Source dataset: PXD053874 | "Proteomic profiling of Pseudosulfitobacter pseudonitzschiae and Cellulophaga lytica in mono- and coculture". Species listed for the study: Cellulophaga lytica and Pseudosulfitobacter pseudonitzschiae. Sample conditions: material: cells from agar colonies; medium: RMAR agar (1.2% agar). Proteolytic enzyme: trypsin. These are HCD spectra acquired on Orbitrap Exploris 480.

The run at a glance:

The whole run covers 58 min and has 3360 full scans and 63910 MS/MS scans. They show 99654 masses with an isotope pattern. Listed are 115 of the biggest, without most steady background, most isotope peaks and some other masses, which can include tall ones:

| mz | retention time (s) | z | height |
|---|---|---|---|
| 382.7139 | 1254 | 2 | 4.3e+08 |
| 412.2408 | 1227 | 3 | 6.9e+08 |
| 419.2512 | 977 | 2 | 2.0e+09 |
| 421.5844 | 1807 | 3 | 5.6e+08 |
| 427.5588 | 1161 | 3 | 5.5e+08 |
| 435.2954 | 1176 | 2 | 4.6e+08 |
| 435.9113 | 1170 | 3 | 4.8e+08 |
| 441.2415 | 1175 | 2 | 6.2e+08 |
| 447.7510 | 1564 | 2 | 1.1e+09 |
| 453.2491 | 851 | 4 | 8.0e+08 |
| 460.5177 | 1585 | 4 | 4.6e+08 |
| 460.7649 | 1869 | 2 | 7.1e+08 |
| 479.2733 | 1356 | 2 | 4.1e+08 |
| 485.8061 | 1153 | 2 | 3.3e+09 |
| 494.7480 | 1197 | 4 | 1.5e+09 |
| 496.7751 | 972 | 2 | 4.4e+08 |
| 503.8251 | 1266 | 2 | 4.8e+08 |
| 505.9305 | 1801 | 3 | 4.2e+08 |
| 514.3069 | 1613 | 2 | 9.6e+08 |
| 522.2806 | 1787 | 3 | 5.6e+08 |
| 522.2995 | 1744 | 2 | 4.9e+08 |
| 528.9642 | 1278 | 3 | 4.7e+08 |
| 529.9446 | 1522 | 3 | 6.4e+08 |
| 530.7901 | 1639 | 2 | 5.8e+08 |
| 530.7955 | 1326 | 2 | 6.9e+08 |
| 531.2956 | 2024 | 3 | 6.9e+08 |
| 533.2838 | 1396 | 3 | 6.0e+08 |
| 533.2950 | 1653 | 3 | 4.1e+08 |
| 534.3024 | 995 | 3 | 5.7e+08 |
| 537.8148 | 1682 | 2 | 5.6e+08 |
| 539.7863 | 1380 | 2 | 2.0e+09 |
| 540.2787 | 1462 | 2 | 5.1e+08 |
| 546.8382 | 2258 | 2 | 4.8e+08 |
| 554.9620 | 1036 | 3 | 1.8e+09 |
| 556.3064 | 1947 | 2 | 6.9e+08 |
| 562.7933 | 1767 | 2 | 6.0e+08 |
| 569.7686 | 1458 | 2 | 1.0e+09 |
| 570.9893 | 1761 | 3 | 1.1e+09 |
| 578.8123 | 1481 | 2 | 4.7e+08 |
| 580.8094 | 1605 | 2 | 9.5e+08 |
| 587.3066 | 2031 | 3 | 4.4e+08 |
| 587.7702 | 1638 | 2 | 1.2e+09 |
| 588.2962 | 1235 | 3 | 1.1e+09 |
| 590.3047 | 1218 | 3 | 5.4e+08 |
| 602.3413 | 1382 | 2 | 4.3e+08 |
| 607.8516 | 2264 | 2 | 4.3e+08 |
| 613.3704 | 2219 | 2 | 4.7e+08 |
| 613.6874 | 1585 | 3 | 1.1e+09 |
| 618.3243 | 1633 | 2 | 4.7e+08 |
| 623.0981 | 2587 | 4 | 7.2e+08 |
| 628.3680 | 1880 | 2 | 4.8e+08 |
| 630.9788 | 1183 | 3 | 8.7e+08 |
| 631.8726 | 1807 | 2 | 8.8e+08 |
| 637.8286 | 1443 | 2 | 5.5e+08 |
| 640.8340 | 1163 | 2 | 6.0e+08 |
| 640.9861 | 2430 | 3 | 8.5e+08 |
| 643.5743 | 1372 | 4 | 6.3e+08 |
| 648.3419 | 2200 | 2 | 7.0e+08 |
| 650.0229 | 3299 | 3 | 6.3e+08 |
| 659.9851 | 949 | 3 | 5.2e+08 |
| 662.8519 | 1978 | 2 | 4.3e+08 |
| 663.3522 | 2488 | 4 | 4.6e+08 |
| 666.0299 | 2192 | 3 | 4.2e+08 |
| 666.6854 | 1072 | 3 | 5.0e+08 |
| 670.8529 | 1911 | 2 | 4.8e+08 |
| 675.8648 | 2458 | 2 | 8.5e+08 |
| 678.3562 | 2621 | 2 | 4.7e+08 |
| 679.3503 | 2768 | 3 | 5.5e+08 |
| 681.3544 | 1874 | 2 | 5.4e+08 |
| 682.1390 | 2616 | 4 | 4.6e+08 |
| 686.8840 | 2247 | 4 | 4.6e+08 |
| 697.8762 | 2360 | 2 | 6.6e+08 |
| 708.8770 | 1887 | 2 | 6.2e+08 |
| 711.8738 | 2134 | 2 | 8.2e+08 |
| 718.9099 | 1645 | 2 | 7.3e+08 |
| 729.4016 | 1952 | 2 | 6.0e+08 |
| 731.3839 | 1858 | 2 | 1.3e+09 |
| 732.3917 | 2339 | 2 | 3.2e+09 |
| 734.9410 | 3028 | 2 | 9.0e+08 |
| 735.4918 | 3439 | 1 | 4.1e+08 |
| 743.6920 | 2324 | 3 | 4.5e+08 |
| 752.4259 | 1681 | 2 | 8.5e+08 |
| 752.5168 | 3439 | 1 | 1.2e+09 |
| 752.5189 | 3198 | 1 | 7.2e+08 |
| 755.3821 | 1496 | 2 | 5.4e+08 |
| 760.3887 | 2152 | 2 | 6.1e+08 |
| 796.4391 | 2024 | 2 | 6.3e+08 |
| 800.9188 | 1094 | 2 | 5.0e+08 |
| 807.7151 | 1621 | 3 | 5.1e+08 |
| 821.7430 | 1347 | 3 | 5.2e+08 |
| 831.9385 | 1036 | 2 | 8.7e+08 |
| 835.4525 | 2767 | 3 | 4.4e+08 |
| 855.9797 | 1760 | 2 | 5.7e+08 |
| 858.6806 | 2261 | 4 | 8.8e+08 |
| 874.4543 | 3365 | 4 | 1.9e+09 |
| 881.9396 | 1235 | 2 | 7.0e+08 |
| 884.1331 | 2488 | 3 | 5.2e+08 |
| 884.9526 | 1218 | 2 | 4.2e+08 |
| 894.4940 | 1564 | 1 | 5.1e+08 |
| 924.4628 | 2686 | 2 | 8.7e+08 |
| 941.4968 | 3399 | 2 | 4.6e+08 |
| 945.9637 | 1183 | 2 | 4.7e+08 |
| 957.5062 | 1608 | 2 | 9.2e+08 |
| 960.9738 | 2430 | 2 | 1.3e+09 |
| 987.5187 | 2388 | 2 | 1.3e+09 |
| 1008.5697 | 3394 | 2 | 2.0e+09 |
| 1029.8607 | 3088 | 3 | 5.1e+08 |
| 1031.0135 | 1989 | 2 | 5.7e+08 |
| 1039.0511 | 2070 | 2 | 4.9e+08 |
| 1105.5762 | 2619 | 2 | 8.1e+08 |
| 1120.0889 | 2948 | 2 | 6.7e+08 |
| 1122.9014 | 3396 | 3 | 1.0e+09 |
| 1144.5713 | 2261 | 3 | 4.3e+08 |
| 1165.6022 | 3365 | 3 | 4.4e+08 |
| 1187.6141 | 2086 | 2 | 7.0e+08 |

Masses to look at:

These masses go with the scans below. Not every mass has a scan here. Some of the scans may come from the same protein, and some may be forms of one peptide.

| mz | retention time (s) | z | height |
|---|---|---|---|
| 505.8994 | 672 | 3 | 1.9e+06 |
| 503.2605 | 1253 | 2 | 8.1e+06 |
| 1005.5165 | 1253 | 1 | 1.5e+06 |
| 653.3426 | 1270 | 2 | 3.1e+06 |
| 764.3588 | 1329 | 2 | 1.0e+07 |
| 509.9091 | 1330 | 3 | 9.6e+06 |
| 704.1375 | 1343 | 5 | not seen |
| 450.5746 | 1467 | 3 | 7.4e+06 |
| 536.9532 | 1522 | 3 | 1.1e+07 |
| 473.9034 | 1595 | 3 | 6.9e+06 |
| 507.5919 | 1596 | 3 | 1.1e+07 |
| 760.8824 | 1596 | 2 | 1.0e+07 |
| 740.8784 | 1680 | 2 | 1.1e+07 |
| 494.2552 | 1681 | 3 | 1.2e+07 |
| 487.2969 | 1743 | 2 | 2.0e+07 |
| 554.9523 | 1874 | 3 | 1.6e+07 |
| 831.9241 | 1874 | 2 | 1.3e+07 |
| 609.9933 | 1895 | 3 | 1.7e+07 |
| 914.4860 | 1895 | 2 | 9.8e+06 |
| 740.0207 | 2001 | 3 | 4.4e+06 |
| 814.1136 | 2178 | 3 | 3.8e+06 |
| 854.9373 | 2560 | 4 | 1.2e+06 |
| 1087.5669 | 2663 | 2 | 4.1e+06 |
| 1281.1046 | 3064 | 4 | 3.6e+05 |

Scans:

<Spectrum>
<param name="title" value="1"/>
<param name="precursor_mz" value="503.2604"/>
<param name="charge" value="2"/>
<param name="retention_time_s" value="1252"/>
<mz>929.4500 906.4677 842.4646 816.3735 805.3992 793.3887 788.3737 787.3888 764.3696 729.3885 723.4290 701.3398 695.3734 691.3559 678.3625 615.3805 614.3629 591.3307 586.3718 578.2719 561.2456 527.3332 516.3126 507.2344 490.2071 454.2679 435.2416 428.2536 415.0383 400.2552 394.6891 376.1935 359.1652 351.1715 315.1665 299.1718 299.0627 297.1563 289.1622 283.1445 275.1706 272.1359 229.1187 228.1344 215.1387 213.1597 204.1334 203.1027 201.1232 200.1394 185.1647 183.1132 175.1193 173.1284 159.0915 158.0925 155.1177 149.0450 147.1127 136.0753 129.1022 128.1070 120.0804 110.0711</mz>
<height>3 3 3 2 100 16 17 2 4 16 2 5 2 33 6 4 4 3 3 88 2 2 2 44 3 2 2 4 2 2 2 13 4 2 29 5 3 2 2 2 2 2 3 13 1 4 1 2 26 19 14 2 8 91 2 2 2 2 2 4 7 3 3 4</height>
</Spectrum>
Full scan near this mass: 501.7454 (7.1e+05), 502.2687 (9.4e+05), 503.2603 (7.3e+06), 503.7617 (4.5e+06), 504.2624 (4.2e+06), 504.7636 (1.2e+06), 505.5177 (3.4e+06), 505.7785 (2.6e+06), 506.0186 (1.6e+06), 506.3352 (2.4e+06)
Matches:
1. SINLAMSNR - 0.99
From: Kynurenine 3-monooxygenase (kmo, F0RAN6)
Fragment ions:
- y1-NH3, 158.0925
- a2, 173.1284
- y1, 175.1193
- b2-H2O, 183.1132
- IN-CO internal, 200.1394
- b2, 201.1232
- IN internal, 228.1344
- y2-NH3, 272.1359
- y2, 289.1622
- b3-H2O, 297.1563
- NLA internal, 299.1718
- b3, 315.1665
- y3-NH3, 359.1652
- y3, 376.1935
- y7-NH3++, 394.6891
- a4, 400.2552
- b4, 428.2536
- y4-NH3, 490.2071
- y4, 507.2344
- y5-NH3, 561.2456
- y5, 578.2719
- y6, 691.3559
- y7-H2O, 787.3888
- y7-NH3, 788.3737
- y7, 805.3992

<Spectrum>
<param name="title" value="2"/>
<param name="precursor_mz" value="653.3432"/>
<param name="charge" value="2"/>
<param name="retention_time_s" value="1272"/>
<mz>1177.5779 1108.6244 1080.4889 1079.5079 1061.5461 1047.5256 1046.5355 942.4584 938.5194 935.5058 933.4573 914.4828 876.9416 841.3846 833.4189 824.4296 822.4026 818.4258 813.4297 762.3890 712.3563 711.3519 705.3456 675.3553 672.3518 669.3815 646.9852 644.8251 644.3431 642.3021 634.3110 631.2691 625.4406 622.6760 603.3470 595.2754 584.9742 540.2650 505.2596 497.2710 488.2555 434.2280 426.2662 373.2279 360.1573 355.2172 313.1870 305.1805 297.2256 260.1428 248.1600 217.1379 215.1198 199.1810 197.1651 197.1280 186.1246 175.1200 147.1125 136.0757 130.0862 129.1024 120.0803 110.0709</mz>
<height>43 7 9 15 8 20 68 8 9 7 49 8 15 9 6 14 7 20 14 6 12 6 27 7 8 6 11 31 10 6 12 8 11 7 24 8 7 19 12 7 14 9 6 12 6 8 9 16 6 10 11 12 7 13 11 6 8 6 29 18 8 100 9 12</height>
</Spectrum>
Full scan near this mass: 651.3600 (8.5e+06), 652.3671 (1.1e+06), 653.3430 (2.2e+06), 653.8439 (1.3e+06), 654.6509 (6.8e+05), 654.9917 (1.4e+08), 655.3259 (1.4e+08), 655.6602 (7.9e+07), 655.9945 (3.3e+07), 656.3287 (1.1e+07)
Matches:
1. KMIDLAEAEGTK - 0.99
From: Kynurenine 3-monooxygenase (kmo, F0RAN6)
Fragment ions:
- y1-H2O, 129.1024
- y1-NH3, 130.0862
- y1, 147.1125
- y2, 248.1600
- b2, 260.1428
- y3, 305.1805
- b3-H2O, 355.2172
- MID internal, 360.1573
- b3, 373.2279
- y4, 434.2280
- b4, 488.2555
- y5, 505.2596
- y6, 634.3110
- parent-H2O++, 644.3431
- parent-NH3++, 644.8251
- y7, 705.3456
- y8, 818.4258
- y9, 933.4573
- y10, 1046.5355
- y11, 1177.5779

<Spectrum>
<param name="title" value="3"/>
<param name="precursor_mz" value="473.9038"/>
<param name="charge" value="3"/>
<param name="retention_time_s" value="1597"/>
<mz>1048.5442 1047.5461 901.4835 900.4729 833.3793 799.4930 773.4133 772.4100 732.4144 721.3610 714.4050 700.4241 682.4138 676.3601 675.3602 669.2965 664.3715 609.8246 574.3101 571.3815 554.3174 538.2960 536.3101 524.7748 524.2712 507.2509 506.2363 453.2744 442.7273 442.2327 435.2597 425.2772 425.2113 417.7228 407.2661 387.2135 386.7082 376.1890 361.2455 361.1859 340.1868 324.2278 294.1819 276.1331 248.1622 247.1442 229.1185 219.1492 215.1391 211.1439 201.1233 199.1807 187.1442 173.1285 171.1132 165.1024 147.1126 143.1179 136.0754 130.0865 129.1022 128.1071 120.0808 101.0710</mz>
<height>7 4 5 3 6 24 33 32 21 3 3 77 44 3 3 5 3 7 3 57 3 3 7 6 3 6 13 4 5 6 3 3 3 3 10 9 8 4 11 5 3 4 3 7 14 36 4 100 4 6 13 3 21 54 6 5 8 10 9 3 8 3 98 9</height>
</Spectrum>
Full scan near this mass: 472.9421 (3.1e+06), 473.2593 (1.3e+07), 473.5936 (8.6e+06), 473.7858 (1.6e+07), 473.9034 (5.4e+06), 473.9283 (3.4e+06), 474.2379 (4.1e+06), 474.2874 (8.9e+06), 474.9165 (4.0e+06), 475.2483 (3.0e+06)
Matches:
1. SRFDYSQEFIK - 0.99
From: Kynurenine 3-monooxygenase (kmo, F0RAN6)
Fragment ions:
- imm Q, 101.0710
- imm F, 120.0808
- y1-H2O, 129.1022
- y1-NH3, 130.0865
- imm Y, 136.0754
- y1, 147.1126
- y3, 407.2661
- b4, 506.2363
- y4, 536.3101
- y5, 664.3715
- b5, 669.2965
Probable second peptide in the scan: TVAVFQPHLYSR (3+), giving b2 201.1233, y4 538.2960, y5 675.3602, y6 772.4100, y7 900.4729

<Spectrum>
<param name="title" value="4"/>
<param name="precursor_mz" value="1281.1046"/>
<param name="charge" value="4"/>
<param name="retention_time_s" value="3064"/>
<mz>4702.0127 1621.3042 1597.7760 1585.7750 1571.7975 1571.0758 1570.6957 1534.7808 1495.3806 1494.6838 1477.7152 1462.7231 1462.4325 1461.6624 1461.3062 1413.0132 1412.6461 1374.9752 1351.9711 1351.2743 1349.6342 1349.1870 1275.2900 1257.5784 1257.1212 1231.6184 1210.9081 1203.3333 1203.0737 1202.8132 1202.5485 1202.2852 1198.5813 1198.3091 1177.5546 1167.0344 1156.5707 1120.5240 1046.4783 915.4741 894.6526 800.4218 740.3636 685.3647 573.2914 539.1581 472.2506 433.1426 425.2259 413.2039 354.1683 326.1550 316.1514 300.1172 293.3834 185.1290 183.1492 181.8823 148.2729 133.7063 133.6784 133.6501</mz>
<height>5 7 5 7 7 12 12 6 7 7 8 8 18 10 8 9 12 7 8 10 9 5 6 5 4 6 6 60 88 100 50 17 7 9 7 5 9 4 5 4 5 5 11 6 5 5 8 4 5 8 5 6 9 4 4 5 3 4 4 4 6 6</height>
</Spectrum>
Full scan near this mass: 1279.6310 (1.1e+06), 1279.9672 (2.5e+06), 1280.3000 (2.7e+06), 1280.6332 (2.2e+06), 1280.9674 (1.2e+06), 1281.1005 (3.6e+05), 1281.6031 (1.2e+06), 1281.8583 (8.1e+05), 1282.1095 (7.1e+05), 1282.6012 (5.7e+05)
Matches: unassigned

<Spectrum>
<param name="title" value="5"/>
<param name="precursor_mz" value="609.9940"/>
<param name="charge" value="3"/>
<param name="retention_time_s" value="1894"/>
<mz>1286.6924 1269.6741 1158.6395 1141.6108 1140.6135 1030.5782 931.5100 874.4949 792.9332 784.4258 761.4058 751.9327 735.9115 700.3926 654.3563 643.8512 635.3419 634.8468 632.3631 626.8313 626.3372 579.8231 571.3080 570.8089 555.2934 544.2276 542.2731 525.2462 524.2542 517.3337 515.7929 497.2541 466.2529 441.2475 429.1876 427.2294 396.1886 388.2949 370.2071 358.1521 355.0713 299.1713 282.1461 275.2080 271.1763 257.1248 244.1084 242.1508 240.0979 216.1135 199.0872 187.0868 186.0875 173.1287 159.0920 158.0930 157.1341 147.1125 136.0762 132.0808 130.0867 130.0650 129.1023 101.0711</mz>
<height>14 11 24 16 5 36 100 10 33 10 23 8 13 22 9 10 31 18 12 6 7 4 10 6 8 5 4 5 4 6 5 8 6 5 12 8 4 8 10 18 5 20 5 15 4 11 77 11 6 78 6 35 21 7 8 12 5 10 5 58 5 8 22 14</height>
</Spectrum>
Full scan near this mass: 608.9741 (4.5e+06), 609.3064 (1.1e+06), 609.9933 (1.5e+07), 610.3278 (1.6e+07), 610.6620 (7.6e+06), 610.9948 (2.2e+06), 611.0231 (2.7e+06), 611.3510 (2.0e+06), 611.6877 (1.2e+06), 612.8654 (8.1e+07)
Matches:
1. GWNALQQVGLEDEIKK - 0.99
From: Kynurenine 3-monooxygenase (kmo, F0RAN6)
Fragment ions:
- imm Q, 101.0711
- y1-H2O, 129.1023
- y1-NH3, 130.0867
- y1, 147.1125
- NA-CO internal, 158.0930
- imm W, 159.0920
- NA internal, 186.0875
- a2, 216.1135
- LQ internal, 242.1508
- b2, 244.1084
- QQ internal, 257.1248
- y2, 275.2080
- NAL internal, 299.1713
- b3, 358.1521
- LQQ internal, 370.2071
- y3, 388.2949
- NALQ internal, 427.2294
- b4, 429.1876
- ALQQ internal, 441.2475
- y8++, 466.2529
- y9++, 515.7929
- y4, 517.3337
- b5-NH3, 525.2462
- b5, 542.2731
- y10-NH3++, 571.3080
- y10++, 579.8231
- y5, 632.3631
- y11-H2O++, 634.8468
- y11-NH3++, 635.3419
- y11++, 643.8512
- y12++, 700.3926
- y13++, 735.9115
- y6, 761.4058
- y14-NH3++, 784.4258
- y14++, 792.9332
- y7, 874.4949
- y8, 931.5100
- y9, 1030.5782
- y10-NH3, 1141.6108
- y10, 1158.6395
- y11-NH3, 1269.6741
- y11, 1286.6924

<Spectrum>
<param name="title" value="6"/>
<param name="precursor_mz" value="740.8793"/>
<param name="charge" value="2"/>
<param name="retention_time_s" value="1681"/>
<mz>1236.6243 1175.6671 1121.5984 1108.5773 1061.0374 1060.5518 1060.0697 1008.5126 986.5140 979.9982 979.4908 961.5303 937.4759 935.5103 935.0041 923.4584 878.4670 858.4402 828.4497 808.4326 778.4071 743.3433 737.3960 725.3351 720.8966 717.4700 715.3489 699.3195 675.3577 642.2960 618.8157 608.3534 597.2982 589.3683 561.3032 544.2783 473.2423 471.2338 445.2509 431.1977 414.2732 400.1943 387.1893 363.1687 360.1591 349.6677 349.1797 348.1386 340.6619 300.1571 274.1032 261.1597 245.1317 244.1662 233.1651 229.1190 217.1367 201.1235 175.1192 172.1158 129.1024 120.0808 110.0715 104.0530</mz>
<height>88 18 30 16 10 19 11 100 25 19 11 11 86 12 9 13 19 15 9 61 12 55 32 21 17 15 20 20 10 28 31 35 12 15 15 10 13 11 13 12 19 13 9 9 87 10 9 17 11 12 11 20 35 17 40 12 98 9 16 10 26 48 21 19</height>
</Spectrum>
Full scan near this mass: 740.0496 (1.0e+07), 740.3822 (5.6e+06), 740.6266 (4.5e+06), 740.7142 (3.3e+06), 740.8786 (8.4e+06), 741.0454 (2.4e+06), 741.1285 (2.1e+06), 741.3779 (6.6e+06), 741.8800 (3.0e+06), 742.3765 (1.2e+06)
Matches:
1. MIDLAEAEGTKFR - 0.99
From: Kynurenine 3-monooxygenase (kmo, F0RAN6)
Fragment ions:
- imm M, 104.0530
- imm F, 120.0808
- y1, 175.1192
- ID-CO internal, 201.1235
- a2, 217.1367
- ID internal, 229.1190
- b2, 245.1317
- DLA internal, 300.1571
- b3, 360.1591
- a4, 445.2509
- b4, 473.2423
- b5, 544.2783
- y10++, 561.3032
- y5, 608.3534
- y11++, 618.8157
- y12++, 675.3577
- y6, 737.3960
- y7, 808.4326
- y8, 937.4759
- y9, 1008.5126
- y10, 1121.5984
- y11, 1236.6243

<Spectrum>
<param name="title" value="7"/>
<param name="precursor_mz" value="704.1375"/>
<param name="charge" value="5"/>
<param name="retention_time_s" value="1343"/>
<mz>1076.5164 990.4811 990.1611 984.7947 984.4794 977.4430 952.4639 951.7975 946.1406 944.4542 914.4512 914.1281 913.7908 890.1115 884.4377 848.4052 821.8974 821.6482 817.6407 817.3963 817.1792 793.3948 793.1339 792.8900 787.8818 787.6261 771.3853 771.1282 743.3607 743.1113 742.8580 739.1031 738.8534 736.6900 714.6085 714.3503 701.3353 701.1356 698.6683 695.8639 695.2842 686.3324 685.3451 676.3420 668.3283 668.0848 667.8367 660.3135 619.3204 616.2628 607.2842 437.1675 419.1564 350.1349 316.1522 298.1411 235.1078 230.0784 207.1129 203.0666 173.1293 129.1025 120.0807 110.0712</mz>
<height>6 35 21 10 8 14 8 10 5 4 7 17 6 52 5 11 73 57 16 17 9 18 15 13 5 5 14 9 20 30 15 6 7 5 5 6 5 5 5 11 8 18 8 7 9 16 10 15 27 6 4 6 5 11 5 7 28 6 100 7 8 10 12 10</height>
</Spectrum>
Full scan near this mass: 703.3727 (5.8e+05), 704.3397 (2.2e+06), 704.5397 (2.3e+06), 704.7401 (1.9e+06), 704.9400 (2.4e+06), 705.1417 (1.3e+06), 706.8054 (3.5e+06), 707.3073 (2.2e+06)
Matches: unknown

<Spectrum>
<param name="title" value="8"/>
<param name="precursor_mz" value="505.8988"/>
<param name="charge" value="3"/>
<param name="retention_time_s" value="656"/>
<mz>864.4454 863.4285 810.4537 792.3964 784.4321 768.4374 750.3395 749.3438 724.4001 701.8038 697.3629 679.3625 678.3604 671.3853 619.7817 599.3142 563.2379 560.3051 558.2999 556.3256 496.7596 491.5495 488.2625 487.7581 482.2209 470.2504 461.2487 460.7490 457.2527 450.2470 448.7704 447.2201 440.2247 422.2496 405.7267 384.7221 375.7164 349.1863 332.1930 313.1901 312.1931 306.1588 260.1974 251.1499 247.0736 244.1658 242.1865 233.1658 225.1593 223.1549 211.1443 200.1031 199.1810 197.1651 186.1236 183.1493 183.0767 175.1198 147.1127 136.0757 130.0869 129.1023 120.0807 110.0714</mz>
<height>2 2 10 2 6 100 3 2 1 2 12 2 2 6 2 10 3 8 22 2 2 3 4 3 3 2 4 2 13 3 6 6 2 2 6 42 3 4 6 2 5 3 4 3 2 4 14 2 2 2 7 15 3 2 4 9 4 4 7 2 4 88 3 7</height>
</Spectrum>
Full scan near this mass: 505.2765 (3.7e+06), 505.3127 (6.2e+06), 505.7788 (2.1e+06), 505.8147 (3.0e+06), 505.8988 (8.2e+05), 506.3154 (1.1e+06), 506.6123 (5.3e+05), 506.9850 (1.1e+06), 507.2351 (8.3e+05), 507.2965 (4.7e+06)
Matches: no confident match
Part of the spectrum fits: AQLHIDGGAK (2+), giving y1 147.1127, b2 200.1031, y4 332.1930, y5 447.2201, b4 450.2470, y6 560.3051, b6 678.3604, y7 697.3629, b8 792.3964

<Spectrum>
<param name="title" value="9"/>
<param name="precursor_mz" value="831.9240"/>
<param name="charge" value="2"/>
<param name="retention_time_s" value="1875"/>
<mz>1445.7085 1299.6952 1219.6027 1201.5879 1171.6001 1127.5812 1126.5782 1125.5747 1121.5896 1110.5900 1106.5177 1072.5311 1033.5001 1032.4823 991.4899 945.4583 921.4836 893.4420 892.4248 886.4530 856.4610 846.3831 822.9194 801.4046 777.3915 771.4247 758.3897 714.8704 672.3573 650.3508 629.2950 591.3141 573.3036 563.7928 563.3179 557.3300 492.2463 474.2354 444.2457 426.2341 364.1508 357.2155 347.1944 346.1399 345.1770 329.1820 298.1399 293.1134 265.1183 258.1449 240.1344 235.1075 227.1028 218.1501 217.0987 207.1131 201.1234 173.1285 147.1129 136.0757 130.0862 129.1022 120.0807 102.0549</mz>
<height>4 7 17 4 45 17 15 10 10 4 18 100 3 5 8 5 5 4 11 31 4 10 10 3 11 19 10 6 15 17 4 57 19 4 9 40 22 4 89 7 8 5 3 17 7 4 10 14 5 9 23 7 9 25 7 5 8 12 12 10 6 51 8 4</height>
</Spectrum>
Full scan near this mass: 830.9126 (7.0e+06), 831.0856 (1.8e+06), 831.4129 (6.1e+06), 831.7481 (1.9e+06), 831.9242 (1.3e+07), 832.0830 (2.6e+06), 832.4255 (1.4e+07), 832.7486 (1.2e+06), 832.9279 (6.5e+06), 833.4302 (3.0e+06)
Matches:
1. FSEKVWDVDLPEAK - 0.99
From: Kynurenine 3-monooxygenase (kmo, F0RAN6)
Fragment ions:
- imm E, 102.0549
- imm F, 120.0807
- y1-H2O, 129.1022
- y1-NH3, 130.0862
- y1, 147.1129
- y2-NH3, 201.1234
- a2, 207.1131
- b2-H2O, 217.0987
- y2, 218.1501
- PE internal, 227.1028
- b2, 235.1075
- EK-H2O internal, 240.1344
- EK internal, 258.1449
- PEA internal, 298.1399
- y3-H2O, 329.1820
- SEK internal, 345.1770
- b3-H2O, 346.1399
- y3, 347.1944
- EKV internal, 357.2155
- b3, 364.1508
- y4-H2O, 426.2341
- y4, 444.2457
- b4-H2O, 474.2354
- b4, 492.2463
- y5, 557.3300
- a5, 563.3179
- b5-H2O, 573.3036
- b5, 591.3141
- y11++, 650.3508
- y6, 672.3573
- y12++, 714.8704
- y13++, 758.3897
- y7, 771.4247
- b6, 777.3915
- parent-H2O++, 822.9194
- y8, 886.4530
- b7, 892.4248
- b8, 991.4899
- y9, 1072.5311
- b9, 1106.5177
- y10, 1171.6001
- b10-H2O, 1201.5879
- b10, 1219.6027
- y11, 1299.6952
- b12, 1445.7085

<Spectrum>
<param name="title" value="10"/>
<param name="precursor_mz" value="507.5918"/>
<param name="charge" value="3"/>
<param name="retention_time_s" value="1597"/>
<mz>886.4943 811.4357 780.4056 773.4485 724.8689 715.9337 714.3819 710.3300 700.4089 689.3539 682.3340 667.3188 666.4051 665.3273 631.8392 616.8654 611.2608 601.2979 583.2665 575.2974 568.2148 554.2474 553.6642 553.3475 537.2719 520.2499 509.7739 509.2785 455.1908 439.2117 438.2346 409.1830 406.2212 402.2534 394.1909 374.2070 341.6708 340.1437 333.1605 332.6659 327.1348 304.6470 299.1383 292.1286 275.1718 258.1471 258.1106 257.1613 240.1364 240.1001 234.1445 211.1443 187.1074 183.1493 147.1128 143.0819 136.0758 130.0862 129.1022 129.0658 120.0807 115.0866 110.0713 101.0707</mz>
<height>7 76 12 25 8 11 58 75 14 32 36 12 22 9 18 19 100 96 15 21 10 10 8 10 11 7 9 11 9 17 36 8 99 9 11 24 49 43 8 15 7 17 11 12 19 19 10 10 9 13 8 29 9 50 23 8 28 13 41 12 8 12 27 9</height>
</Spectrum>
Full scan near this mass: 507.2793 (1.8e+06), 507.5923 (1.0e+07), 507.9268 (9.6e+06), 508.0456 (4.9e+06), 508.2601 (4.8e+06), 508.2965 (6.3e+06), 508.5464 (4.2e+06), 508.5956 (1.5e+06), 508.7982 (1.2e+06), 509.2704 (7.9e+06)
Matches:
1. AMHVDGVPLYYQK - 0.99
From: Kynurenine 3-monooxygenase (kmo, F0RAN6)
Fragment ions:
- imm Q, 101.0707
- imm H, 110.0713
- y1-H2O, 129.1022
- y1-NH3, 130.0862
- imm Y, 136.0758
- y1, 147.1128
- PL-CO internal, 183.1493
- PL internal, 211.1443
- y2-H2O, 257.1613
- y2-NH3, 258.1471
- y2, 275.1718
- YQ internal, 292.1286
- YY-CO internal, 299.1383
- YY internal, 327.1348
- b3, 340.1437
- PLY internal, 374.2070
- y6++, 406.2212
- HVDG internal, 409.1830
- y3, 438.2346
- b4, 439.2117
- YYQ internal, 455.1908
- PLYY internal, 537.2719
- a6, 583.2665
- y4, 601.2979
- b6, 611.2608
- PLYYQ internal, 665.3273
- a7, 682.3340
- b7, 710.3300
- y5, 714.3819
- y6, 811.4357

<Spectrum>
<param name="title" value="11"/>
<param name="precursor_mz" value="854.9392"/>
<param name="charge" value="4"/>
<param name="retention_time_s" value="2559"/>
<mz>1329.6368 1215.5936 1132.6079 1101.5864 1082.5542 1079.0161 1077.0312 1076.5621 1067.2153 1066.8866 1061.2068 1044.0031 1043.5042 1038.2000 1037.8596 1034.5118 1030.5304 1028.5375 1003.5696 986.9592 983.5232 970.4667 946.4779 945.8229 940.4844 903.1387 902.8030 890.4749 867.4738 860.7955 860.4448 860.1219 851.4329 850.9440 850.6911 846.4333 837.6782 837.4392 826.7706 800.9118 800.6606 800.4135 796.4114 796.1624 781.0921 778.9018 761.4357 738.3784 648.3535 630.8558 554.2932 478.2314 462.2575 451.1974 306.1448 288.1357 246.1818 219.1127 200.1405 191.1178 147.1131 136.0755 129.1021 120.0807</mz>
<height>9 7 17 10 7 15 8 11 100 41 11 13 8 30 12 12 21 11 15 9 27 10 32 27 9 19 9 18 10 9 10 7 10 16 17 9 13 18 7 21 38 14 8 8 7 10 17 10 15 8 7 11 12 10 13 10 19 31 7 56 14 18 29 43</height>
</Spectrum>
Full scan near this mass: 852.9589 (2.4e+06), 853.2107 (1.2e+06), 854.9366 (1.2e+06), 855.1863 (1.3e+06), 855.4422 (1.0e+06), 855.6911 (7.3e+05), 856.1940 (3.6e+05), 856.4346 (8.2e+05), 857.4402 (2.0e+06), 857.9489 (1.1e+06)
Matches:
1. AFSYLEQTHERPPSAEEIAKELELSVSEVK - 0.99
From: RNA polymerase, sigma 70 subunit, RpoD subfamily (Celly_2936, F0RC89)
Fragment ions:
- imm F, 120.0807
- y1-H2O, 129.1021
- imm Y, 136.0755
- y1, 147.1131
- a2, 191.1178
- AK internal, 200.1405
- b2, 219.1127
- y2, 246.1818
- b3-H2O, 288.1357
- b3, 306.1448
- b4-H2O, 451.1974
- y4, 462.2575
- y11++, 630.8558
- y6, 648.3535
- y7, 761.4357
- y28++++, 800.4135
- y28++++ iso1, 800.6606
- y28++++ iso2, 800.9118
- parent-NH3++++, 850.6911
- parent-NH3++++ iso1, 850.9440
- y23+++, 860.1219
- y8, 890.4749
- y24+++, 902.8030
- y24+++ iso1, 903.1387
- y25+++, 945.8229
- y26+++, 983.5232
- b17++, 986.9592
- y9, 1003.5696
- y27+++, 1037.8596
- y27+++ iso1, 1038.2000
- b18++, 1043.5042
- b18++ iso1, 1044.0031
- y28+++, 1066.8866
- y28+++ iso1, 1067.2153
- b19++, 1079.0161
- y10, 1132.6079

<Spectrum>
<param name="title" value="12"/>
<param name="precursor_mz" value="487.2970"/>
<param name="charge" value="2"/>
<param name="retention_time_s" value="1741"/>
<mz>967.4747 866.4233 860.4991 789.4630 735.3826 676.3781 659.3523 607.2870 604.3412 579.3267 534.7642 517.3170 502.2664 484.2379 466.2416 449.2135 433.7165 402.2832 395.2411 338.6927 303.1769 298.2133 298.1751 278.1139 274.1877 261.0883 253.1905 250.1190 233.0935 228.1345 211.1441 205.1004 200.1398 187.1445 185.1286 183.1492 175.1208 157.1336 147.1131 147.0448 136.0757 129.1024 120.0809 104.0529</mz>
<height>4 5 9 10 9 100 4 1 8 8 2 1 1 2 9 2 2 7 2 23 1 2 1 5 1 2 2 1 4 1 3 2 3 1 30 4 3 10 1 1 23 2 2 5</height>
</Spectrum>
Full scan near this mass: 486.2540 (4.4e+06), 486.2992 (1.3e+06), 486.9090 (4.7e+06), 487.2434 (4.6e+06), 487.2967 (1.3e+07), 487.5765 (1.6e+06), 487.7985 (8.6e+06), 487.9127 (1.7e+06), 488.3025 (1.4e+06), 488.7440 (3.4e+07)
Matches:
1. IAIPLYQR - 0.99
From: Kynurenine 3-monooxygenase (kmo, F0RAN6)
Fragment ions:
- imm Y, 136.0757
- a2, 157.1336
- y1, 175.1208
- IP-CO internal, 183.1492
- b2, 185.1286
- IP internal, 211.1441
- b3, 298.2133
- y2, 303.1769
- y5++, 338.6927
- y3-NH3, 449.2135
- y3, 466.2416
- PLYQ internal, 502.2664
- y4, 579.3267
- y5-NH3, 659.3523
- y5, 676.3781
- y6, 789.4630
- y7, 860.4991

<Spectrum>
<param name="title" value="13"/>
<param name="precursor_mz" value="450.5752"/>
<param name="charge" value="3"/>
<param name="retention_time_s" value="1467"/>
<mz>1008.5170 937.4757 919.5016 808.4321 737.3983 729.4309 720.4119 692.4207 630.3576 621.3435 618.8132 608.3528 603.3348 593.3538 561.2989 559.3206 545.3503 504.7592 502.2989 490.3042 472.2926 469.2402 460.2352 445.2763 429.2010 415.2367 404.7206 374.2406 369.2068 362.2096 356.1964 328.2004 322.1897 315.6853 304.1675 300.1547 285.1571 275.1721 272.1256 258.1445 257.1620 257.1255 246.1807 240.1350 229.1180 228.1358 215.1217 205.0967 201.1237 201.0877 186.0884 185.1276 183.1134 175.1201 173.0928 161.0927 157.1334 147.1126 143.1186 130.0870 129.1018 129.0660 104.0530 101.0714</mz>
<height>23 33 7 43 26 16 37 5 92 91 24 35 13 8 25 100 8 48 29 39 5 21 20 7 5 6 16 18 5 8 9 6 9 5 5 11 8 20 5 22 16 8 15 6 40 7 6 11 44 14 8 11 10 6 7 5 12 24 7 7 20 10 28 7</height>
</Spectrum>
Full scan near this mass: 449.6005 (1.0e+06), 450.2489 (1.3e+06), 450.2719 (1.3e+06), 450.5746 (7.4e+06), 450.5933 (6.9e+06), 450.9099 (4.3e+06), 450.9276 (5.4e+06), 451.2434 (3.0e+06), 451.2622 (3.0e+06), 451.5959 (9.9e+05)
Relative to scan 6, the neutral mass is about 131.04 Da lighter. The peaks in common include scan 6's y1, y5, y6, y7, y8, y9, y10++ and y11++. Shifted by that mass: that scan's b3 to 229.1180 (b2 here).
Matches:
1. IDLAEAEGTKFR - 0.99
From: Kynurenine 3-monooxygenase (kmo, F0RAN6)
Fragment ions:
- y1, 175.1201
- a2, 201.1237
- b2, 229.1180
- AEA internal, 272.1256
- DLA internal, 300.1547
- y2, 322.1897
- y6++, 369.2068
- y7++, 404.7206
- DLAE internal, 429.2010
- y8-H2O++, 460.2352
- y8++, 469.2402
- y9++, 504.7592
- y10++, 561.2989
- y5, 608.3528
- y11++, 618.8132
- y6, 737.3983
- y7, 808.4321
- y8, 937.4757
- y9, 1008.5170

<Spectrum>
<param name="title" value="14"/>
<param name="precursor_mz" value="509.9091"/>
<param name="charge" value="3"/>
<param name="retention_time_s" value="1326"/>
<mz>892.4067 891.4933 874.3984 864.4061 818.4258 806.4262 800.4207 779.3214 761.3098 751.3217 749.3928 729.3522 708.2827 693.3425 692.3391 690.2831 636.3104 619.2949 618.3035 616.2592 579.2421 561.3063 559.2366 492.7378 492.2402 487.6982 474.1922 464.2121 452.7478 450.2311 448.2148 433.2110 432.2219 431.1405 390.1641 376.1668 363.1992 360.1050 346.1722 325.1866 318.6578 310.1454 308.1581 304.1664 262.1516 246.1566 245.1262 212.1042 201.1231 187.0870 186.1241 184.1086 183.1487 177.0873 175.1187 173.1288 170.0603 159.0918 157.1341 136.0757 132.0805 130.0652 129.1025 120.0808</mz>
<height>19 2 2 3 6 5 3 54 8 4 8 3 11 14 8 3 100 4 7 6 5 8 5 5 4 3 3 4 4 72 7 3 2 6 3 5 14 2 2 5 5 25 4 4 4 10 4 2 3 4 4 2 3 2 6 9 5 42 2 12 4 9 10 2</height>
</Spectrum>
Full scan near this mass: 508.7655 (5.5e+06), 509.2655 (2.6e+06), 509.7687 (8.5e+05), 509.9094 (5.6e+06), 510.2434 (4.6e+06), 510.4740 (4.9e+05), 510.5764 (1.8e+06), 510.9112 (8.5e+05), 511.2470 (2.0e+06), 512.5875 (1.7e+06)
Matches:
1. YGKDDEAIWSTSR - 0.99
From: Kynurenine 3-monooxygenase (kmo, F0RAN6)
Fragment ions:
- imm Y, 136.0757
- imm W, 159.0918
- y1, 175.1187
- GK internal, 186.1241
- y2-NH3, 245.1262
- y2, 262.1516
- y5-NH3++, 310.1454
- y5++, 318.6578
- y3-NH3, 346.1722
- DDE internal, 360.1050
- y3, 363.1992
- b7++, 390.1641
- DDEA internal, 431.1405
- y4-H2O, 432.2219
- y4, 450.2311
- b4, 464.2121
- b5, 579.2421
- y5-H2O, 618.3035
- y5, 636.3104
- b6, 708.2827
- y6, 749.3928
- a7, 751.3217
- b7-H2O, 761.3098
- b7, 779.3214
- a8, 864.4061
- b8-H2O, 874.3984
- b8, 892.4067

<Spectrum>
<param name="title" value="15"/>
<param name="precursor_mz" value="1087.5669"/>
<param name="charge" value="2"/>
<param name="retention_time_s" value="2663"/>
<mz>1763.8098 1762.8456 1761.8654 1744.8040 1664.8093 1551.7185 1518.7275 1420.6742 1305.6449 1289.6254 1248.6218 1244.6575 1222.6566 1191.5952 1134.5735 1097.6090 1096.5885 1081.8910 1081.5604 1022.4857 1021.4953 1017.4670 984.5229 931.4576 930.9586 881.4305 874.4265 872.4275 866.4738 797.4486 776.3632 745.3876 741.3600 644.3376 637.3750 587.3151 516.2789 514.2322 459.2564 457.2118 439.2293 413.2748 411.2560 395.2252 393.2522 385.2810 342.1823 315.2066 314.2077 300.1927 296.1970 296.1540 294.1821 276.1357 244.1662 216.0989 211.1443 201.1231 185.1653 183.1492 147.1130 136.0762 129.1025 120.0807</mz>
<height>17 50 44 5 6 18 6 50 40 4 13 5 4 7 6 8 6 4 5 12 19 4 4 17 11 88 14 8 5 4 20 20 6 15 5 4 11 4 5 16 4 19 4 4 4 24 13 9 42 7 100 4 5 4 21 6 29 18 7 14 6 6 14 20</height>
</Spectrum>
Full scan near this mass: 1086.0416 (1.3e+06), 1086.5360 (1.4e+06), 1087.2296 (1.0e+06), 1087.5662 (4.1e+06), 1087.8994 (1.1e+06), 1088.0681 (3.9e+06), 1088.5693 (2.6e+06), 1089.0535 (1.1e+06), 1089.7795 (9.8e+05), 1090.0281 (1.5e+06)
Matches: unknown

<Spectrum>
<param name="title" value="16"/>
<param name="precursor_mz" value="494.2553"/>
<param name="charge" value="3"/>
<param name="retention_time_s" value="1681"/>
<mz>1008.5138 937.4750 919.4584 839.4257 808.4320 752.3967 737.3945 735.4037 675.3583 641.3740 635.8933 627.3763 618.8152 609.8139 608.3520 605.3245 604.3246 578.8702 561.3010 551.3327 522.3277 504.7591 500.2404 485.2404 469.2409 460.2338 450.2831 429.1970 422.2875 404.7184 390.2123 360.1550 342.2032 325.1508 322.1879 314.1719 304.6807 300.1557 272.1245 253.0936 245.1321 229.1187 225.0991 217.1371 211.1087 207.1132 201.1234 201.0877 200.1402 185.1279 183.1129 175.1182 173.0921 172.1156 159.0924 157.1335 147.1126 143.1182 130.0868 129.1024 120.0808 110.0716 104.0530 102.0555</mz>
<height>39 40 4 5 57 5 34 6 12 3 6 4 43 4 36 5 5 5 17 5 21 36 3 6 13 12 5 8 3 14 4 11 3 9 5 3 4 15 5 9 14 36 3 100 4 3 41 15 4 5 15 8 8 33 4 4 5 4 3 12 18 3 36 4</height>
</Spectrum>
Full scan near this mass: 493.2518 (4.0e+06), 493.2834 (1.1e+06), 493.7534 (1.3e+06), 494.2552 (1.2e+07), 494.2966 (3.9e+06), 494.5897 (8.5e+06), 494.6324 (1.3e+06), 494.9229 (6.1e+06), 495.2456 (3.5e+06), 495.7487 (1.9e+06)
Same neutral mass as scan 6, at another charge and at about the same time. The peaks in common include scan 6's y5, y6, y7, y8, y9, y10++, y11++ and y12++.
Matches:
1. MIDLAEAEGTKFR - 0.99
From: Kynurenine 3-monooxygenase (kmo, F0RAN6)
Fragment ions:
- imm E, 102.0555
- imm M, 104.0530
- imm F, 120.0808
- LA-CO internal, 157.1335
- AE-CO internal, 173.0921
- y1, 175.1182
- LA internal, 185.1279
- AE internal, 201.0877
- ID-CO internal, 201.1234
- a2, 217.1371
- ID internal, 229.1187
- b2, 245.1321
- AEA internal, 272.1245
- DLA internal, 300.1557
- y5++, 304.6807
- LAE internal, 314.1719
- y2, 322.1879
- IDL internal, 342.2032
- b3, 360.1550
- y7++, 404.7184
- DLAE internal, 429.1970
- y3, 450.2831
- y8-H2O++, 460.2338
- y8++, 469.2409
- y9++, 504.7591
- y4, 551.3327
- y10++, 561.3010
- y5, 608.3520
- y11-H2O++, 609.8139
- y11++, 618.8152
- y12++, 675.3583
- y6, 737.3945
- y7, 808.4320
- y8-H2O, 919.4584
- y8, 937.4750
- y9, 1008.5138

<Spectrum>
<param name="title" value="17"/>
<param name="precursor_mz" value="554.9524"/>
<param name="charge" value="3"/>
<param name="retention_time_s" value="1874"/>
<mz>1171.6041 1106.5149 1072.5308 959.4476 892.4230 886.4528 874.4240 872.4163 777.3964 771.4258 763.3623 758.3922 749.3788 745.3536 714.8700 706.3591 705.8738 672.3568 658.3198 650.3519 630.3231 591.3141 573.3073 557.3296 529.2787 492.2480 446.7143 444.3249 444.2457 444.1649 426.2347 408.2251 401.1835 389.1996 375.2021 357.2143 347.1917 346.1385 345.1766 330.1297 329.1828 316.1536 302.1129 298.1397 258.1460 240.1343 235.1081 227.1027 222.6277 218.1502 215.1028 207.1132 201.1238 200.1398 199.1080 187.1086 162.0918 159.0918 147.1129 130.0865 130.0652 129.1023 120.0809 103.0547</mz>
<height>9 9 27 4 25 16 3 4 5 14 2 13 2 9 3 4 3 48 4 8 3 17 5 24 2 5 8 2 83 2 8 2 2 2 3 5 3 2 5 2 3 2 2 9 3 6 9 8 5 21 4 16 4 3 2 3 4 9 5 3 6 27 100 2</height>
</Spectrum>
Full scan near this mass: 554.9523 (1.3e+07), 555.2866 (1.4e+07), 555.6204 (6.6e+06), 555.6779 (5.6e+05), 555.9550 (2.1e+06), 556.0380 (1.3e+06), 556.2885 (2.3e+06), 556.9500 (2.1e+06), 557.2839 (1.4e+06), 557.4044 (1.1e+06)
Same neutral mass as scan 9, in a different charge state and at about the same time. The peaks in common include that scan's y6, y7, y8, y9, y10, y11++, y12++ and y13++.
Matches:
1. FSEKVWDVDLPEAK - 0.99
From: Kynurenine 3-monooxygenase (kmo, F0RAN6)
Fragment ions:
- imm F, 120.0809
- y1-H2O, 129.1023
- y1-NH3, 130.0865
- y1, 147.1129
- imm W, 159.0918
- DV-CO internal, 187.1086
- PE-CO internal, 199.1080
- y2-H2O, 200.1398
- y2-NH3, 201.1238
- a2, 207.1132
- DV internal, 215.1028
- y2, 218.1502
- y4++, 222.6277
- PE internal, 227.1027
- b2, 235.1081
- EK-H2O internal, 240.1343
- EK internal, 258.1460
- PEA internal, 298.1397
- WD internal, 302.1129
- y3-H2O, 329.1828
- DVD internal, 330.1297
- SEK internal, 345.1766
- b3-H2O, 346.1385
- y3, 347.1917
- EKV internal, 357.2143
- b6++, 389.1996
- VWD internal, 401.1835
- y4-H2O, 426.2347
- y4, 444.2457
- b7++, 446.7143
- b4, 492.2480
- KVWD internal, 529.2787
- y5, 557.3296
- b5-H2O, 573.3073
- b5, 591.3141
- y11++, 650.3519
- y6, 672.3568
- y12-H2O++, 705.8738
- y12-NH3++, 706.3591
- y12++, 714.8700
- y13-H2O++, 749.3788
- y13++, 758.3922
- y7, 771.4258
- b6, 777.3964
- y8, 886.4528
- b7, 892.4230
- y9, 1072.5308
- b9, 1106.5149
- y10, 1171.6041

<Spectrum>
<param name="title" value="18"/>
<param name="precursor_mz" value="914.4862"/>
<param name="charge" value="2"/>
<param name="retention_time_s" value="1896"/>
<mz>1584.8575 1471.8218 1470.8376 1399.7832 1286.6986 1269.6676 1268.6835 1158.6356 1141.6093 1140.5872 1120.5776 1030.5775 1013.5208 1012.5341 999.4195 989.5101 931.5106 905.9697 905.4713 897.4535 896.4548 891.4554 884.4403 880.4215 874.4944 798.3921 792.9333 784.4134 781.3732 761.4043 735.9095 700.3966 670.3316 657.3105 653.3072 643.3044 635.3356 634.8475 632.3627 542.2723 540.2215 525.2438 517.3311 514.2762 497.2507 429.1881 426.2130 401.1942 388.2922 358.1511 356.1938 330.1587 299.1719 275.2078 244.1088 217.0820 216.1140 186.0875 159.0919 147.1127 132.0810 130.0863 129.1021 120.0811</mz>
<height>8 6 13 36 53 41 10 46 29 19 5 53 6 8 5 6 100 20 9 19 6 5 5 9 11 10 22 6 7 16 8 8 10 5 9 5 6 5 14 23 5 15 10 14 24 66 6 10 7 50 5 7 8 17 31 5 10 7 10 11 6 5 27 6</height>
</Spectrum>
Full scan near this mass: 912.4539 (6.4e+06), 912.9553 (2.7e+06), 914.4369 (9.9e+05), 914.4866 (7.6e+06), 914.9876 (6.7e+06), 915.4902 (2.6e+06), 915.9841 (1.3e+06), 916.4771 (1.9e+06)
Same neutral mass as scan 5, at another charge and at about the same time. Shared peaks include that scan's y7, y8, y9, y10, y11, y12++, y13++ and y14++.
Matches:
1. GWNALQQVGLEDEIKK - 0.99
From: Kynurenine 3-monooxygenase (kmo, F0RAN6)
Fragment ions:
- y1-H2O, 129.1021
- y1-NH3, 130.0863
- y1, 147.1127
- imm W, 159.0919
- NA internal, 186.0875
- a2, 216.1140
- b2, 244.1088
- y2, 275.2078
- NAL internal, 299.1719
- a3, 330.1587
- QQV internal, 356.1938
- b3, 358.1511
- y3, 388.2922
- a4, 401.1942
- b4, 429.1881
- a5, 514.2762
- y4, 517.3311
- b5-NH3, 525.2438
- b5, 542.2723
- y5, 632.3627
- y11-H2O++, 634.8475
- y11-NH3++, 635.3356
- b6-NH3, 653.3072
- b6, 670.3316
- y12++, 700.3966
- y13++, 735.9095
- y6, 761.4043
- y14-NH3++, 784.4134
- y14++, 792.9333
- b7, 798.3921
- y7, 874.4944
- b8, 897.4535
- parent-H2O++, 905.4713
- parent-NH3++, 905.9697
- y8, 931.5106
- y9, 1030.5775
- y10-NH3, 1141.6093
- y10, 1158.6356
- y11-H2O, 1268.6835
- y11-NH3, 1269.6676
- y11, 1286.6986
- y12, 1399.7832
- y14, 1584.8575

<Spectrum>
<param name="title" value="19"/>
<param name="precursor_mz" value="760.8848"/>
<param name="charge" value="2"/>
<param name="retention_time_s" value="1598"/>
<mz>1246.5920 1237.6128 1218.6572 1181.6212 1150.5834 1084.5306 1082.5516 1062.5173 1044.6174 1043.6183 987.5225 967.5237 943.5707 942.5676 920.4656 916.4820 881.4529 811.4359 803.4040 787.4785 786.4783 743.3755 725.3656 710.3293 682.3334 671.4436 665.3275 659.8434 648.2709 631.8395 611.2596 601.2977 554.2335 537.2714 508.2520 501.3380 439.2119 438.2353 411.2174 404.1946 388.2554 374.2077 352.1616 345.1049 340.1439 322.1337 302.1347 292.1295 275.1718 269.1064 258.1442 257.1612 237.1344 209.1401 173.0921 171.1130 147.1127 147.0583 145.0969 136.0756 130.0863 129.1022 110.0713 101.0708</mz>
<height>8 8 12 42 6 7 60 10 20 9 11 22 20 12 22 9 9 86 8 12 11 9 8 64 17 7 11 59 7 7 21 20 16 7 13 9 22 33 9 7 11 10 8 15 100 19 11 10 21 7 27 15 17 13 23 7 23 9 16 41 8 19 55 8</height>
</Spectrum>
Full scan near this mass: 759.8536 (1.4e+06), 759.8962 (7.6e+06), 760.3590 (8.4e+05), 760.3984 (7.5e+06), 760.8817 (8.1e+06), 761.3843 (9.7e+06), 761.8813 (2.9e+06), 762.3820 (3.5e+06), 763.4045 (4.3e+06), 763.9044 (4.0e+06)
The same neutral mass as scan 10, in a different charge state and at about the same time. Shared peaks include that scan's b4, b6, b7, y1, y2, y3, y4 and y6.
Matches:
1. AMHVDGVPLYYQK - 0.99
From: Kynurenine 3-monooxygenase (kmo, F0RAN6)
Fragment ions:
- imm Q, 101.0708
- imm H, 110.0713
- y1-H2O, 129.1022
- y1-NH3, 130.0863
- imm Y, 136.0756
- y1, 147.1127
- HV-CO internal, 209.1401
- HV internal, 237.1344
- y2-H2O, 257.1612
- y2-NH3, 258.1442
- MH internal, 269.1064
- y2, 275.1718
- YQ internal, 292.1295
- b3-H2O, 322.1337
- b3, 340.1439
- HVD internal, 352.1616
- PLY internal, 374.2077
- b8++, 404.1946
- a4, 411.2174
- y3, 438.2353
- b4, 439.2119
- PLYY internal, 537.2714
- b5, 554.2335
- y4, 601.2977
- b6, 611.2596
- y11++, 659.8434
- PLYYQ internal, 665.3275
- a7, 682.3334
- b7, 710.3293
- y12++, 725.3656
- y6, 811.4359
- b9, 920.4656
- y8, 967.5237
- y9, 1082.5516
- y10, 1181.6212
- b11, 1246.5920

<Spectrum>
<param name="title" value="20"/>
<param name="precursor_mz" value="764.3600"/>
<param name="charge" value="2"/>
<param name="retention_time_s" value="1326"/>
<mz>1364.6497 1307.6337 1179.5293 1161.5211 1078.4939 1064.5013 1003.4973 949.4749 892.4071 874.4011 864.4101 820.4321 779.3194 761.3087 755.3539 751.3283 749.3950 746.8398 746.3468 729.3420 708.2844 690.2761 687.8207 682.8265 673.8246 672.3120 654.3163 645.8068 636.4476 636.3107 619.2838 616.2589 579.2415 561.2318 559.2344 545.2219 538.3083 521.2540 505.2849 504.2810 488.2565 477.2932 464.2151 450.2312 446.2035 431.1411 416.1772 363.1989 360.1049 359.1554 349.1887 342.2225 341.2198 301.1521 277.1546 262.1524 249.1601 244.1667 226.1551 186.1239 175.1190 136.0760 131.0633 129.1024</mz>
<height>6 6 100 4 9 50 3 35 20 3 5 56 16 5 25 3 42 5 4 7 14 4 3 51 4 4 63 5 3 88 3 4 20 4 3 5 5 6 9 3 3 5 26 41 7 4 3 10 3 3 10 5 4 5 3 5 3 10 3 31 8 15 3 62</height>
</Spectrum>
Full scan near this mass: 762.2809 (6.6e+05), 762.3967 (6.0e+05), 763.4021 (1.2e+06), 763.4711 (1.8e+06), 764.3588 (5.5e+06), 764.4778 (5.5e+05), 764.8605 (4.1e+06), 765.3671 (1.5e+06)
Same neutral mass as scan 14, at another charge and at about the same time. The peaks in common include that scan's b7, b8, y1, y2, y3, y4, y5 and y6.
Matches:
1. YGKDDEAIWSTSR - 0.99
From: Kynurenine 3-monooxygenase (kmo, F0RAN6)
Fragment ions:
- imm Y, 136.0760
- y1, 175.1190
- GK internal, 186.1239
- y2, 262.1524
- GKD internal, 301.1521
- b3, 349.1887
- KDD internal, 359.1554
- DDE internal, 360.1049
- y3, 363.1989
- GKDD internal, 416.1772
- DDEA internal, 431.1411
- b4-H2O, 446.2035
- y4, 450.2312
- b4, 464.2151
- b5-H2O, 561.2318
- b5, 579.2415
- y5-NH3, 619.2838
- y5, 636.3107
- y11-NH3++, 645.8068
- y11++, 654.3163
- y12-H2O++, 673.8246
- y12++, 682.8265
- b6-H2O, 690.2761
- b6, 708.2844
- y6, 749.3950
- a7, 751.3283
- parent-H2O++, 755.3539
- b7-H2O, 761.3087
- b7, 779.3194
- y7, 820.4321
- a8, 864.4101
- b8-H2O, 874.4011
- b8, 892.4071
- y8, 949.4749
- y9, 1064.5013
- b9, 1078.4939
- y10-H2O, 1161.5211
- y10, 1179.5293
- y11, 1307.6337
- y12, 1364.6497

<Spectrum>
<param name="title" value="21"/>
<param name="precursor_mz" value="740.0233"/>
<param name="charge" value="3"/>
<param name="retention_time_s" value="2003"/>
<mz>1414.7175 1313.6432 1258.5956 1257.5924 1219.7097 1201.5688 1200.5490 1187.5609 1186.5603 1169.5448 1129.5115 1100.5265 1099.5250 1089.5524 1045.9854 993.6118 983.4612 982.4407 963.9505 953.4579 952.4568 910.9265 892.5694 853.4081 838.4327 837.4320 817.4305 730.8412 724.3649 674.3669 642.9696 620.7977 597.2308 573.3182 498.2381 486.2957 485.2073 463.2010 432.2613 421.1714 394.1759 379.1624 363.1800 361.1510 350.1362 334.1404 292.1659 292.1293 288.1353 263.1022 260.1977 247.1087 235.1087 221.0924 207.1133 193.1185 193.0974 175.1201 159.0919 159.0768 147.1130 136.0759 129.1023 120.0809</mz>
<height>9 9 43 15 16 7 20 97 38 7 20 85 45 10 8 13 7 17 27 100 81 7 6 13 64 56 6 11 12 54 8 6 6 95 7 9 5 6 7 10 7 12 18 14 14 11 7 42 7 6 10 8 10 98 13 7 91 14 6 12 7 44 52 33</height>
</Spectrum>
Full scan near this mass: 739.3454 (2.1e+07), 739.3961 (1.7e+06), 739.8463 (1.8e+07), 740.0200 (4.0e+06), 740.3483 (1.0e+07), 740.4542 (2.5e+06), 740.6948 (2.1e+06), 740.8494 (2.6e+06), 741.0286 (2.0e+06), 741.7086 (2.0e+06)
Matches:
1. KYPDNWTLAFEEYEKER - 0.99
From: Kynurenine 3-monooxygenase (kmo, F0RAN6)
Fragment ions:
- imm F, 120.0809
- imm Y, 136.0759
- imm W, 159.0919
- y1, 175.1201
- b2, 292.1659
- b6-NH3++, 394.1759
- y3, 432.2613
- y15+++, 642.9696
- y5, 724.3649
- y6, 853.4081
- y15++, 963.9505
- y7, 982.4407
- b9, 1089.5524
- y8, 1129.5115
- y9, 1200.5490
- y10, 1313.6432
Probable second peptide in the scan: GYASFDYTPIGMR (2+), giving b2 221.0924, b3 292.1293, y3 363.1800, b4 379.1624, y5 573.3182, y6 674.3669, y7 837.4320, y8 952.4568, y9 1099.5250, y10 1186.5603, y11 1257.5924

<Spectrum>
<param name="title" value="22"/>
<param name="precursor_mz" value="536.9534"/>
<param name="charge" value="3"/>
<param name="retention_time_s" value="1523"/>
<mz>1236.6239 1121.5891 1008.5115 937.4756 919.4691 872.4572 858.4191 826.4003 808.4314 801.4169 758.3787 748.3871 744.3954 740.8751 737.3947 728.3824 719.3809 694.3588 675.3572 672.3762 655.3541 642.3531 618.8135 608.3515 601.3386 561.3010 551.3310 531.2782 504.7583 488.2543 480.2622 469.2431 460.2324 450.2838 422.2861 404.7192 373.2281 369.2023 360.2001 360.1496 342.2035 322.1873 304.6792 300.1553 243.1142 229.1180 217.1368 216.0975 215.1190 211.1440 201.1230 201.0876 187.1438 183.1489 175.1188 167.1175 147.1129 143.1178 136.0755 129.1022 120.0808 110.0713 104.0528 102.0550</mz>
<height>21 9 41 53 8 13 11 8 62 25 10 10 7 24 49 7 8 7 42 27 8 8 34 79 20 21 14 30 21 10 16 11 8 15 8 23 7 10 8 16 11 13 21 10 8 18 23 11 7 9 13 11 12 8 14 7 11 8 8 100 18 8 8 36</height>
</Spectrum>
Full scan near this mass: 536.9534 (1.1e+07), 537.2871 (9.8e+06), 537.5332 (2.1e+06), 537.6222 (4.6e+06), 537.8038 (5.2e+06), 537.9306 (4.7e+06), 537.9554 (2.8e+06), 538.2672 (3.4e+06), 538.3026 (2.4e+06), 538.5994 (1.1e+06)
Relative to scan 16, the neutral mass is about 128.09 Da heavier. The peaks in common include scan 16's y7++, y8, y8++, y9, y9++, y10++, y11++ and y12++. Moved by the same mass: that scan's b2 to 373.2281 (b3 here), b3 to 488.2543 (b4 here).
Matches:
1. KMIDLAEAEGTKFR - 0.99
From: Kynurenine 3-monooxygenase (kmo, F0RAN6)
Fragment ions:
- imm E, 102.0550
- imm M, 104.0528
- imm F, 120.0808
- y1, 175.1188
- AE internal, 201.0876
- ID-CO internal, 201.1230
- ID internal, 229.1180
- b2-NH3, 243.1142
- DLA internal, 300.1553
- y5++, 304.6792
- y2, 322.1873
- IDL internal, 342.2035
- y6++, 369.2023
- b3, 373.2281
- y7++, 404.7192
- y3, 450.2838
- y8-H2O++, 460.2324
- y8++, 469.2431
- b4, 488.2543
- y9++, 504.7583
- parent-NH3+++, 531.2782
- y4, 551.3310
- y10++, 561.3010
- b5, 601.3386
- y5, 608.3515
- y11++, 618.8135
- b6-NH3, 655.3541
- b6, 672.3762
- y12++, 675.3572
- y6-H2O, 719.3809
- y6, 737.3947
- y13++, 740.8751
- b7, 801.4169
- y7, 808.4314
- b8, 872.4572
- y8-H2O, 919.4691
- y8, 937.4756
- y9, 1008.5115
- y10, 1121.5891
- y11, 1236.6239

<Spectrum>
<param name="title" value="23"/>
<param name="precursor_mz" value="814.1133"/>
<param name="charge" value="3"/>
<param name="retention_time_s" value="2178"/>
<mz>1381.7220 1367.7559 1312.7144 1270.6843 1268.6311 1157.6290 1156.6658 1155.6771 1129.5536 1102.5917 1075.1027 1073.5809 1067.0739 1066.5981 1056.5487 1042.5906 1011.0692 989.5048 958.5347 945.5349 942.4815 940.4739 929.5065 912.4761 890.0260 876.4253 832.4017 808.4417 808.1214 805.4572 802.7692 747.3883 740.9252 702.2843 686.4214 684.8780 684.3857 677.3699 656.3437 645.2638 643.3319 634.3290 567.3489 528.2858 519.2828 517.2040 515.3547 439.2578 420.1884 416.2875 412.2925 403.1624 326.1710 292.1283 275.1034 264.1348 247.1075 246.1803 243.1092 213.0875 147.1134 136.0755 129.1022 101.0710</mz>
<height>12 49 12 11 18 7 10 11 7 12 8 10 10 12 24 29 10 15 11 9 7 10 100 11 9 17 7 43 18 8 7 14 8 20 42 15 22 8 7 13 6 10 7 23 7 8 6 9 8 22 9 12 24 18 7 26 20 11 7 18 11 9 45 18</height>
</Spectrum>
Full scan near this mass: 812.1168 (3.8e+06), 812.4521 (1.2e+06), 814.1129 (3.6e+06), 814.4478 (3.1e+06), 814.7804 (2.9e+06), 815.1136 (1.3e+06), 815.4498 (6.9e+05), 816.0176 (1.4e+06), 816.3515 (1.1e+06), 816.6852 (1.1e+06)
Matches:
1. QYQNQGLKLPDLINEGNVGLVK - 0.99
From: RNA polymerase, sigma 70 subunit, RpoD subfamily (Celly_2936, F0RC89)
Fragment ions:
- a1, 101.0710
- y1-H2O, 129.1022
- imm Y, 136.0755
- y1, 147.1134
- PD internal, 213.0875
- QN internal, 243.1092
- y2, 246.1803
- a2, 264.1348
- b2-NH3, 275.1034
- b2, 292.1283
- LPD internal, 326.1710
- b3-NH3, 403.1624
- GLKL internal, 412.2925
- y4, 416.2875
- b3, 420.1884
- LPDL internal, 439.2578
- y5, 515.3547
- b4-NH3, 517.2040
- b9-H2O++, 528.2858
- b11-H2O++, 634.3290
- b11++, 643.3319
- b5-NH3, 645.2638
- y13++, 684.3857
- y7, 686.4214
- b6-NH3, 702.2843
- y14++, 740.9252
- parent-NH3+++, 808.4417
- b7, 832.4017
- y17++, 890.0260
- y9-NH3, 912.4761
- y9, 929.5065
- b8-H2O, 942.4815
- y18-NH3++, 945.5349
- y19++, 1011.0692
- y10, 1042.5906
- b9-NH3, 1056.5487
- y20-NH3++, 1066.5981
- b9, 1073.5809
- y20++, 1075.1027
- y11, 1155.6771
- b11-NH3, 1268.6311
- y13, 1367.7559
- b12-NH3, 1381.7220

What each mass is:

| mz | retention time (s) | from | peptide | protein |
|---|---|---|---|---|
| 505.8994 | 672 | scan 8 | no label | - |
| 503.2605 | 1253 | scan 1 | SINLAMSNR | kmo |
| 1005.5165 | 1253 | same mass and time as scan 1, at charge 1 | SINLAMSNR | kmo |
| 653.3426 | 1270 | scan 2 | KMIDLAEAEGTK | kmo |
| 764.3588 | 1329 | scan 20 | YGKDDEAIWSTSR | kmo |
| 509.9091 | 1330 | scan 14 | YGKDDEAIWSTSR | kmo |
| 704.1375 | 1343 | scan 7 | no label | - |
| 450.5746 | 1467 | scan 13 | IDLAEAEGTKFR | kmo |
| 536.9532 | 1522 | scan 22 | KMIDLAEAEGTKFR | kmo |
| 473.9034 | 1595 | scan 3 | SRFDYSQEFIK | kmo |
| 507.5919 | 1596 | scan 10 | AMHVDGVPLYYQK | kmo |
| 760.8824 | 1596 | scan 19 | AMHVDGVPLYYQK | kmo |
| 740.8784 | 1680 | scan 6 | MIDLAEAEGTKFR | kmo |
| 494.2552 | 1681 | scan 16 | MIDLAEAEGTKFR | kmo |
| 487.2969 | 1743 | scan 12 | IAIPLYQR | kmo |
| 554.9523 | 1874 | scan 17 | FSEKVWDVDLPEAK | kmo |
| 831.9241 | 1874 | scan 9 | FSEKVWDVDLPEAK | kmo |
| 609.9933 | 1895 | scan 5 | GWNALQQVGLEDEIKK | kmo |
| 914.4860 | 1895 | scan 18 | GWNALQQVGLEDEIKK | kmo |
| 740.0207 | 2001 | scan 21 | KYPDNWTLAFEEYEKER | kmo |
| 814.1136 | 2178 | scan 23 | QYQNQGLKLPDLINEGNVGLVK | RNA polymerase, sigma 70 subunit, RpoD subfamily (F0RC89) |
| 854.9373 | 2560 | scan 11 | AFSYLEQTHERPPSAEEIAKELELSVSEVK | RNA polymerase, sigma 70 subunit, RpoD subfamily (F0RC89) |
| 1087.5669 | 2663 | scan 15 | no label | - |
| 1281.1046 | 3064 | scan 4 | no label | - |

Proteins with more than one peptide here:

- Scans 1, 2, 3, 5, 6, 9, 10, 12, 13, 14, 16, 17, 18, 19, 20, 21 and 22: 12 peptides of Kynurenine 3-monooxygenase (kmo, F0RAN6). These scans cover residues 49-107, 113-140, 177-187 and 331-347 of its 447 residues.
- Scans 11 and 23: 2 peptides of RNA polymerase, sigma 70 subunit, RpoD subfamily (Celly_2936, F0RC89). These scans cover residues 68-89 and 141-170 of its 287 residues.